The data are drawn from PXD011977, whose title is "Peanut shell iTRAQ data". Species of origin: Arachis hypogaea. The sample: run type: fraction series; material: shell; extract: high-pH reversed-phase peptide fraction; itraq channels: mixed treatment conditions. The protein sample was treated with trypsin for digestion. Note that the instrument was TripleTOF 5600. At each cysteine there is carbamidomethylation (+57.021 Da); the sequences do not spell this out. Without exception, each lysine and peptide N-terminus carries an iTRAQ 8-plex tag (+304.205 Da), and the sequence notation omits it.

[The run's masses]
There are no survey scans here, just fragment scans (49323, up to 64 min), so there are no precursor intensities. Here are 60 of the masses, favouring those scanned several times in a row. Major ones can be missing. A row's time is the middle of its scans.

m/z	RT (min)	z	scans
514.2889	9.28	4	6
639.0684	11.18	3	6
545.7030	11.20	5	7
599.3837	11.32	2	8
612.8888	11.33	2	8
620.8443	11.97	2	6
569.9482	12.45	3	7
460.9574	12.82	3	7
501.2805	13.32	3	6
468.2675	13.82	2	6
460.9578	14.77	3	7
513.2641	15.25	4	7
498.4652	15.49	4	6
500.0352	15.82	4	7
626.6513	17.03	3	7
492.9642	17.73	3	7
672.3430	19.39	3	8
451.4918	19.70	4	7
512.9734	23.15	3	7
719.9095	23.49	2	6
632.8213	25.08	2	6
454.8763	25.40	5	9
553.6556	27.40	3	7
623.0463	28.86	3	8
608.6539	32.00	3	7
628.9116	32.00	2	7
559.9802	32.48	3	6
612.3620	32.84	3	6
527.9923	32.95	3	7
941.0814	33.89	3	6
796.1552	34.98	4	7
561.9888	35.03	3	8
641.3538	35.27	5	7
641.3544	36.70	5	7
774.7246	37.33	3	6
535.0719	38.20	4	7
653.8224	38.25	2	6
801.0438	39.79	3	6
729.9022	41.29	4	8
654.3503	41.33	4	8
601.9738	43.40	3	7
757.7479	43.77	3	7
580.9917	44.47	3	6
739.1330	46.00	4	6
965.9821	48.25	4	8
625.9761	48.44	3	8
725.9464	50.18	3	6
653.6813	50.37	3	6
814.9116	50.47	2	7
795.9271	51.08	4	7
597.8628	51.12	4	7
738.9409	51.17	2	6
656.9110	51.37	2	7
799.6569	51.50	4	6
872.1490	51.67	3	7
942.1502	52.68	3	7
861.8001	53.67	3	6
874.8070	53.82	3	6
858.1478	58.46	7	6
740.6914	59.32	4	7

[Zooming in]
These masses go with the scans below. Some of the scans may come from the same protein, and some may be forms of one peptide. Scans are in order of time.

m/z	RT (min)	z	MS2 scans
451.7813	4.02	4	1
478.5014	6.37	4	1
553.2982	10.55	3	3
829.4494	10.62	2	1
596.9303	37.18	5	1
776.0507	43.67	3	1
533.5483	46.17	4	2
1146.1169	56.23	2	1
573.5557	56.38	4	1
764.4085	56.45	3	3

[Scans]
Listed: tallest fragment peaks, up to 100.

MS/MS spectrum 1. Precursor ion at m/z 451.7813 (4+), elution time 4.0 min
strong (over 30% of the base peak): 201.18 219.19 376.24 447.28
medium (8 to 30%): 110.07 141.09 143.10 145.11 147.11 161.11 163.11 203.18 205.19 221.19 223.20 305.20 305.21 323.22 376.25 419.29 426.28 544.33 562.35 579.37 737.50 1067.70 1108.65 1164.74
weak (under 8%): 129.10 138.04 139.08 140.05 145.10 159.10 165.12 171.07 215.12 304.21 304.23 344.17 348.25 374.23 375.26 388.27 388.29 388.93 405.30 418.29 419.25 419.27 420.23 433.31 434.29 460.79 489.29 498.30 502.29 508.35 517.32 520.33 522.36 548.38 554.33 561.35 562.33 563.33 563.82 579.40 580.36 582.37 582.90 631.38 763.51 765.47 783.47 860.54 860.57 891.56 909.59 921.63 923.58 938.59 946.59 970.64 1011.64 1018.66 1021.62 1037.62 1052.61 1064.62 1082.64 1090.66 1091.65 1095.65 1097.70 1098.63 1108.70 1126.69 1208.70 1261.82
Call: KNSTSVQK, near certain, 99%
Protein: Plasma membrane-associated cation-binding protein (Ahy_B04g070361, A0A444ZGE9)
Ions assigned:
- 447.28: p-18^4+
- 1108.65: b5-18
- 737.50: b1
- 579.37: y2
- 562.35: y2-17
- 426.28: b2^2+
- 1126.69: b5
- 1021.62: b4-18
- 938.59: b3
- 765.47: y4
- 433.31: y1-18
- 434.29: y1-17
- 460.79: b3-18^2+
- 1208.70: b6-17
- 520.33: b4^2+

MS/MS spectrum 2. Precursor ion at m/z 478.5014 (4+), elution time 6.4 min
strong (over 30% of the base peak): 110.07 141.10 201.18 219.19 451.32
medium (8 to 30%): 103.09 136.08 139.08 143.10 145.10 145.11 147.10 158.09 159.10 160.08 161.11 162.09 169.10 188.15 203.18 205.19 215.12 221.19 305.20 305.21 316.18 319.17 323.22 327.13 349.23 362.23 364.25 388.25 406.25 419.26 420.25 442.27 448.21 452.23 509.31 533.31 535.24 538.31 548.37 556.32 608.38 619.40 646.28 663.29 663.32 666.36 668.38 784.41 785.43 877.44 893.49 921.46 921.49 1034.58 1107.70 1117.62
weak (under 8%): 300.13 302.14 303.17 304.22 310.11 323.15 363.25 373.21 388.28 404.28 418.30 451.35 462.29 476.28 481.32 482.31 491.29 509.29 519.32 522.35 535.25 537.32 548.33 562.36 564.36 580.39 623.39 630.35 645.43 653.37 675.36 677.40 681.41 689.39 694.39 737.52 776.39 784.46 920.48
Call: HNIDHITIQSESGR, very likely, 95%
Protein: isoleucine--tRNA ligase (Ahy_A05g024756, A0A445D7A9)
Ions assigned:
- 110.07: immonium H
- 305.21: tag ion
- 535.24: y5
- 921.49: b5
- 646.28: y6-17
- 893.49: a5
- 158.09: y1-17
- 448.21: y4
- 1117.62: b7-18
- 877.44: y8
- 442.27: b1
- 319.17: y3
- 556.32: b2
- 784.41: b4
- 663.29: y6
- 538.31: b2-18
- 1034.58: b6
- 323.15: y6-18^2+
- 776.39: y7

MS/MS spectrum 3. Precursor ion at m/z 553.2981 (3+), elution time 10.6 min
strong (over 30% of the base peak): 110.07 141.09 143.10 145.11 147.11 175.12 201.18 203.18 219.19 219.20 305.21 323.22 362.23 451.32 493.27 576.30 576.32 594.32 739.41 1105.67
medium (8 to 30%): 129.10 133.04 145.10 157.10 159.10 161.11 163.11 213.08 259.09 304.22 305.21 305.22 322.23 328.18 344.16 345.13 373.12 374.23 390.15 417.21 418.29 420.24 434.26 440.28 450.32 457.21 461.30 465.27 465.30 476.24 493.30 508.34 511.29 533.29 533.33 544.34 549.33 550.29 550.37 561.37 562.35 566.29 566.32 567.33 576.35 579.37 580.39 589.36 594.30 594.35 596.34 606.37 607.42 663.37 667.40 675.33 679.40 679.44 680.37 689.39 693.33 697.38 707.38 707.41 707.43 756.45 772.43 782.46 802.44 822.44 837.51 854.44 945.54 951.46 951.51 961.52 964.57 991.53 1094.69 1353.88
Call: GMTIPDCQK, near certain, 99%
Protein: Citrate synthase (Ahy_B08g090967, A0A444Y174)
Ions assigned:
- 451.32: y1
- 362.23: b1
- 493.27: b2
- 594.32: b3
- 576.30: b3-18
- 739.41: y3
- 854.44: y4
- 562.35: y2-17
- 476.24: y5^2+
- 373.12: internal-PDC
- 689.39: b4-18
- 566.32: a3
- 707.41: b4
- 579.37: y2

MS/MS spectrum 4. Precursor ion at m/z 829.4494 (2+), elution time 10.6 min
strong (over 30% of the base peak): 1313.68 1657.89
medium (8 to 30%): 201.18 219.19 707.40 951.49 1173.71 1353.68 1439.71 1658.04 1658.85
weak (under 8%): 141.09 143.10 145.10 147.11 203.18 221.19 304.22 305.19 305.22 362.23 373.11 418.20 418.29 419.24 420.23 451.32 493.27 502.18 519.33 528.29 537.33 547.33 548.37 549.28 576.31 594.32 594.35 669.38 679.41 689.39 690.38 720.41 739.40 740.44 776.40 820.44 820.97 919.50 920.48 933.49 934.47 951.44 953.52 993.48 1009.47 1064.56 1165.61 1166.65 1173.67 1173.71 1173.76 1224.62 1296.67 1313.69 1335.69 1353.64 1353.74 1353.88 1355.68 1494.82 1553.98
The same neutral mass as scan 3, at another charge and at about the same time. Recurring here: that scan's b1, b2, b3, b4, y1 and y3.
Call: GMTIPDCQK, near certain, 99%
Protein: Citrate synthase (Ahy_B08g090967, A0A444Y174)
Ions assigned:
- 1657.89: p
- 951.49: y5
- 707.40: b4
- 594.32: b3
- 451.32: y1
- 820.44: p-18^2+
- 739.40: y3
- 362.23: b1
- 919.50: b6
- 576.31: b3-18
- 493.27: b2
- 679.41: a4
- 1064.56: y6
- 933.49: y5-18
- 689.39: b4-18
- 934.47: y5-17
- 1165.61: y7
- 1296.67: y8

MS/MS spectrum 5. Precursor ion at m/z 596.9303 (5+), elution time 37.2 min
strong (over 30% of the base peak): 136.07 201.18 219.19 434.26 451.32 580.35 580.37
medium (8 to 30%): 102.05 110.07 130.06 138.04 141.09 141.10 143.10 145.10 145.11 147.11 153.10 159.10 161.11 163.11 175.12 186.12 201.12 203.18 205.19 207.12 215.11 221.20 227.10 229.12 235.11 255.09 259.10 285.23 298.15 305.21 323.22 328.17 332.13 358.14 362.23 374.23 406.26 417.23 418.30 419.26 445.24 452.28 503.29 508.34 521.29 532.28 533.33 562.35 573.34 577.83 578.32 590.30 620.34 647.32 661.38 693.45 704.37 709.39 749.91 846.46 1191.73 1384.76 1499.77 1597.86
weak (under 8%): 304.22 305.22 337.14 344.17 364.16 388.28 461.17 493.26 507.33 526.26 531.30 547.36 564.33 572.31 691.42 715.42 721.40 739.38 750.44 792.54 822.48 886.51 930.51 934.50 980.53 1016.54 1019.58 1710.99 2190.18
Call: ESSGGKTENVLDSFEVLEK, near certain, 99%
Protein: isoleucine--tRNA ligase (Ahy_A05g024756, A0A445D7A9)
Ions assigned:
- 451.32: y1
- 434.26: b1
- 580.37: y2
- 1597.86: b10
- 562.35: y2-18
- 1384.76: b8
- 693.45: y3
- 102.05: immonium E
- 590.30: b3-18
- 503.29: b2-18
- 521.29: b2
- 577.83: b6^2+
- 749.91: b9^2+
- 578.32: y7^2+
- 647.32: b4-18
- 406.26: a1
- 452.28: y5-18^2+

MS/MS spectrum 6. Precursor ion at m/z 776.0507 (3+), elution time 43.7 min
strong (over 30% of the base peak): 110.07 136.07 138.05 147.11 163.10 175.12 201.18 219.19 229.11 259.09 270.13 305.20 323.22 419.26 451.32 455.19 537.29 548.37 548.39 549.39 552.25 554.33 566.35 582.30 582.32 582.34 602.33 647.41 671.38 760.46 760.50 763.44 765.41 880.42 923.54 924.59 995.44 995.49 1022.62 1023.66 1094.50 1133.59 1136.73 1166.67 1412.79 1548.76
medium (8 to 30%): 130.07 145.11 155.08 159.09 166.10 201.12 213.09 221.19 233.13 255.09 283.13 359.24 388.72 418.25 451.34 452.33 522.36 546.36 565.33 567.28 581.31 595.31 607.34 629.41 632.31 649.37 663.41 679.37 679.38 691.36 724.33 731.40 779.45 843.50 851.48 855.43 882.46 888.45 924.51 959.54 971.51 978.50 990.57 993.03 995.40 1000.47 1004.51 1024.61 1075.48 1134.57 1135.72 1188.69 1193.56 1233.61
Call: NYPPPMEVVDDYGADALR, near certain, 99%
Protein: isoleucine--tRNA ligase (Ahy_A05g024756, A0A445D7A9)
Ions assigned:
- 136.07: immonium Y
- 602.33: y6
- 419.26: b1
- 995.44: y9
- 582.32: b2
- 880.42: y8
- 1094.50: y10
- 554.33: a2
- 175.12: y1
- 359.24: y3
- 1004.51: b6
- 1193.56: y11
- 679.37: b3

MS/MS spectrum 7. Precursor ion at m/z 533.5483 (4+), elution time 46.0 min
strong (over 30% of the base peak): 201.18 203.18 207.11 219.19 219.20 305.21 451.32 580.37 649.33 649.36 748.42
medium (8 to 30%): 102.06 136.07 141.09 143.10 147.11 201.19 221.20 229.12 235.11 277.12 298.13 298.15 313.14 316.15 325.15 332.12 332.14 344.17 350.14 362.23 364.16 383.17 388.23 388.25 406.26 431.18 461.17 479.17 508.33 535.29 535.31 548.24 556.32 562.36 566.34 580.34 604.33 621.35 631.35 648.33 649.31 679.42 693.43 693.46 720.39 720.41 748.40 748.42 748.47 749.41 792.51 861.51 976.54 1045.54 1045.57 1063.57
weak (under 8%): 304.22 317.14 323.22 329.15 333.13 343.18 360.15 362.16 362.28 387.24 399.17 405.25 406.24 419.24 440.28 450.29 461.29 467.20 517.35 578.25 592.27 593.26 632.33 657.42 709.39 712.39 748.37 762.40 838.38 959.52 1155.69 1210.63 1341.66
Relative to scan 5, this peptide measures about 849.45 Da lighter. The peaks in common include that scan's y1 and y2. Moved by the same mass: scan 5's b8 to 535.29 (b2 here), b10 to 748.42 (b4 here).
Call: TENVLDSFEVLEK, near certain, 99%
Protein: isoleucine--tRNA ligase (Ahy_A05g024756, A0A445D7A9)
Ions assigned:
- 649.33: b3
- 451.32: y1
- 580.37: y2
- 535.29: b2
- 388.25: y4-17^2+
- 406.26: b1
- 976.54: b6
- 621.35: a3
- 1045.54: b7-18
- 1063.57: b7
- 748.42: b4
- 792.51: y4
- 102.06: immonium E
- 861.51: b5
- 693.43: y3
- 350.14: internal-DSF
- 631.35: b3-18
- 632.33: b3-17
- 1210.63: b8

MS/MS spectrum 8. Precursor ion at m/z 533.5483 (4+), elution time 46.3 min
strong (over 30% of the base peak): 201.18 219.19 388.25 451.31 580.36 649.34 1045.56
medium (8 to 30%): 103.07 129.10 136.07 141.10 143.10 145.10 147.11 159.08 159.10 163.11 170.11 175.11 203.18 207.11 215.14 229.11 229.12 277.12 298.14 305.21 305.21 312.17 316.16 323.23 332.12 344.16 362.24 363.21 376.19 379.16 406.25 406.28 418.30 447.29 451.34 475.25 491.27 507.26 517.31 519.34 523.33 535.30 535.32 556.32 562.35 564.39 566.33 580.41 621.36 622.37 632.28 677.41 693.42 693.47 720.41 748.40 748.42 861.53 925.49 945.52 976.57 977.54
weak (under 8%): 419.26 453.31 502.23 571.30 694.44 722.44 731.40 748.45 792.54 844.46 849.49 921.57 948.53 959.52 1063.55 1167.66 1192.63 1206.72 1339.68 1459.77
The same precursor as scan 7 and at about the same time. Shared peaks include scan 7's b2, b3, b4, b7, y1 and y2.
Call: TENVLDSFEVLEK, near certain, 99%
Protein: isoleucine--tRNA ligase (Ahy_A05g024756, A0A445D7A9)
Ions assigned:
- 649.34: b3
- 451.31: y1
- 580.36: y2
- 388.25: y4-17^2+
- 1045.56: b7-18
- 305.21: tag ion
- 748.42: b4
- 535.30: b2
- 562.35: y2-18
- 621.36: a3
- 1339.68: b9
- 921.57: y5
- 1063.55: b7
- 844.46: b5-17
- 1192.63: b8-18

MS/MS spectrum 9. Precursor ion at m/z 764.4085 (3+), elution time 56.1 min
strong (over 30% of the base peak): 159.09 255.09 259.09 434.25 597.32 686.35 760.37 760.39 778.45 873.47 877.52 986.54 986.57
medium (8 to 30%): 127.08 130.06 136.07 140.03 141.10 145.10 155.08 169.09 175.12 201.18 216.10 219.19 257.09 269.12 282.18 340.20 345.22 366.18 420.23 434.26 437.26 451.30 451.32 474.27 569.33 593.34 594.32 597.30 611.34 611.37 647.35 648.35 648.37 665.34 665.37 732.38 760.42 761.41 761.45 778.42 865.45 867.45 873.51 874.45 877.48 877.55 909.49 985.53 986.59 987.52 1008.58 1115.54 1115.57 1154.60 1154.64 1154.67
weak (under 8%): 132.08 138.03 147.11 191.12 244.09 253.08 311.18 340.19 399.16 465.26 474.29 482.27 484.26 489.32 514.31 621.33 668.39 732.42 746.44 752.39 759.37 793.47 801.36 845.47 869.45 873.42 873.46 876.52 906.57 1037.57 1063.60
Call: GMTALVWLGSAVDPDEGIR, near certain, 99%
Protein: Citrate synthase (Ahy_B08g090967, A0A444Y174)
Ions assigned:
- 686.35: y6
- 159.09: immonium W
- 778.45: b5
- 877.52: b6
- 665.37: b4
- 474.27: y4
- 1115.54: y11
- 345.22: y3
- 594.32: b3
- 760.42: b5-18
- 175.12: y1
- 647.35: b4-18
- 399.16: internal-PDEG
- 1063.60: b7
- 801.36: y7

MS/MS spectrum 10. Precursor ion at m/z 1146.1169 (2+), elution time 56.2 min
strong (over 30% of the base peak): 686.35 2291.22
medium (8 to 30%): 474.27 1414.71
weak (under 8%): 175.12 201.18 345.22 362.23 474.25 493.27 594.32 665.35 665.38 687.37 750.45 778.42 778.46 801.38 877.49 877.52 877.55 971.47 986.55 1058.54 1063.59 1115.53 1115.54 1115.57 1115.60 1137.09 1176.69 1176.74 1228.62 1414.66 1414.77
Same neutral mass as scan 9, at another charge and at about the same time. Shared peaks include scan 9's b5, b6, b7, y1, y3, y4, y6 and y11.
Call: GMTALVWLGSAVDPDEGIR, very likely, 90%
Protein: Citrate synthase (Ahy_B08g090967, A0A444Y174)
Ions assigned:
- 2291.22: p
- 686.35: y6
- 474.27: y4
- 1414.71: y13
- 877.52: b6
- 778.46: b5
- 665.35: b4
- 1063.59: b7
- 493.27: b2
- 1176.69: b8
- 594.32: b3
- 1228.62: y12
- 1115.53: y11
- 345.22: y3
- 362.23: b1
- 801.38: y7
- 175.12: y1
- 750.45: a5
- 1137.09: p-18^2+
- 971.47: y9

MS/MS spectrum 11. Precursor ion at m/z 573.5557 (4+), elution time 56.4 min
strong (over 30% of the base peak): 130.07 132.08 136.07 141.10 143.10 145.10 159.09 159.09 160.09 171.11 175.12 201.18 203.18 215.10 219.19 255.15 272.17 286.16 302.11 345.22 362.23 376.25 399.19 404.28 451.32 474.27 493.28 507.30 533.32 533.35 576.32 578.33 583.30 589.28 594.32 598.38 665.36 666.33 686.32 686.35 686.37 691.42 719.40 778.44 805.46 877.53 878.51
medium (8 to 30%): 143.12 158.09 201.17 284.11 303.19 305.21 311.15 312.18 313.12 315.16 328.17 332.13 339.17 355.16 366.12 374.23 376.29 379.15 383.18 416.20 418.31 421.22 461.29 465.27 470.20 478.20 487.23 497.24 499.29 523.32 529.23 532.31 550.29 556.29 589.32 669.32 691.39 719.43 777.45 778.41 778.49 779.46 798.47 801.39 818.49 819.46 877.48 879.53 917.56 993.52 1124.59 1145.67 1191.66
Same neutral mass as scan 9, in a different charge state and at about the same time. Recurring here: scan 9's b3, b4, b5, y1, y3, y4 and y6.
Call: GMTALVWLGSAVDPDEGIR, near certain, 99%
Protein: Citrate synthase (Ahy_B08g090967, A0A444Y174)
Ions assigned:
- 686.35: y6
- 665.36: b4
- 159.09: immonium W
- 474.27: y4
- 778.44: b5
- 594.32: b3
- 362.23: b1
- 175.12: y1
- 576.32: b3-18
- 345.22: y3
- 493.28: b2
- 801.39: y7
- 158.09: y1-17
- 305.21: tag ion
- 669.32: y6-17

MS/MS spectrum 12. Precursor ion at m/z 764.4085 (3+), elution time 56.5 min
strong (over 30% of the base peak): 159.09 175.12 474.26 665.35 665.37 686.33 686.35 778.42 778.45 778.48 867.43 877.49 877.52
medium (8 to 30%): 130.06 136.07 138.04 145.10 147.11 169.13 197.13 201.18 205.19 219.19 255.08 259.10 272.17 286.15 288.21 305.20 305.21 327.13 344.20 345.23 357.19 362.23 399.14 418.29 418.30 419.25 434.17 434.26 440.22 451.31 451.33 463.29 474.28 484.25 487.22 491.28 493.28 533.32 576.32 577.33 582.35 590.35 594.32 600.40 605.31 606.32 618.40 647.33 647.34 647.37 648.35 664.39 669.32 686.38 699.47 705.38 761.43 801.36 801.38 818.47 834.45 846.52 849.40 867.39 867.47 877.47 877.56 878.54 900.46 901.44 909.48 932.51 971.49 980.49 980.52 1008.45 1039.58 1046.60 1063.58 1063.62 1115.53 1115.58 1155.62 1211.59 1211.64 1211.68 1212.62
Same precursor as scan 9 and at about the same time. The peaks in common include that scan's b6, b7, y1, y3, y4, y6, y7 and y11.
Call: GMTALVWLGSAVDPDEGIR, near certain, 99%
Protein: Citrate synthase (Ahy_B08g090967, A0A444Y174)
Ions assigned:
- 686.35: y6
- 159.09: immonium W
- 778.45: b5
- 877.52: b6
- 474.26: y4
- 665.37: b4
- 175.12: y1
- 594.32: b3
- 362.23: b1
- 1115.53: y11
- 493.28: b2
- 345.23: y3
- 801.38: y7
- 669.32: y6-17
- 1211.59: y12-17
- 305.21: tag ion
- 1063.58: b7
- 971.49: y9
- 286.15: y5-18^2+
- 288.21: y2
- 576.32: b3-18
- 900.46: y8
- 647.34: b4-18

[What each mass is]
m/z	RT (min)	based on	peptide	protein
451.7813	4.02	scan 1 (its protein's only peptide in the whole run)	KNSTSVQK	Plasma membrane-associated cation-binding protein (A0A444ZGE9) (rests on one peptide)
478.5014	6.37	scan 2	HNIDHITIQSESGR	isoleucine--tRNA ligase (A0A445D7A9)
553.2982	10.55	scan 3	GMTIPDCQK	Citrate synthase (A0A444Y174)
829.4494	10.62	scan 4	GMTIPDCQK	Citrate synthase (A0A444Y174)
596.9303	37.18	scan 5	ESSGGKTENVLDSFEVLEK	isoleucine--tRNA ligase (A0A445D7A9)
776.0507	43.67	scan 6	NYPPPMEVVDDYGADALR	isoleucine--tRNA ligase (A0A445D7A9)
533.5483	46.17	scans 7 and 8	TENVLDSFEVLEK	isoleucine--tRNA ligase (A0A445D7A9)
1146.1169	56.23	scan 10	GMTALVWLGSAVDPDEGIR	Citrate synthase (A0A444Y174)
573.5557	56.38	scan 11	GMTALVWLGSAVDPDEGIR	Citrate synthase (A0A444Y174)
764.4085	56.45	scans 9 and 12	GMTALVWLGSAVDPDEGIR	Citrate synthase (A0A444Y174)

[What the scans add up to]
- Scans 2, 5, 6, 7 and 8: 4 peptides of isoleucine--tRNA ligase (Ahy_A05g024756, A0A445D7A9). These scans cover residues 294-312, 533-546 and 638-655 of its 1195 residues.
- Scans 3, 4, 9, 10, 11 and 12: 2 peptides of Citrate synthase (Ahy_B08g090967, A0A444Y174). These scans cover residues 81-99 and 102-110 of its 470 residues.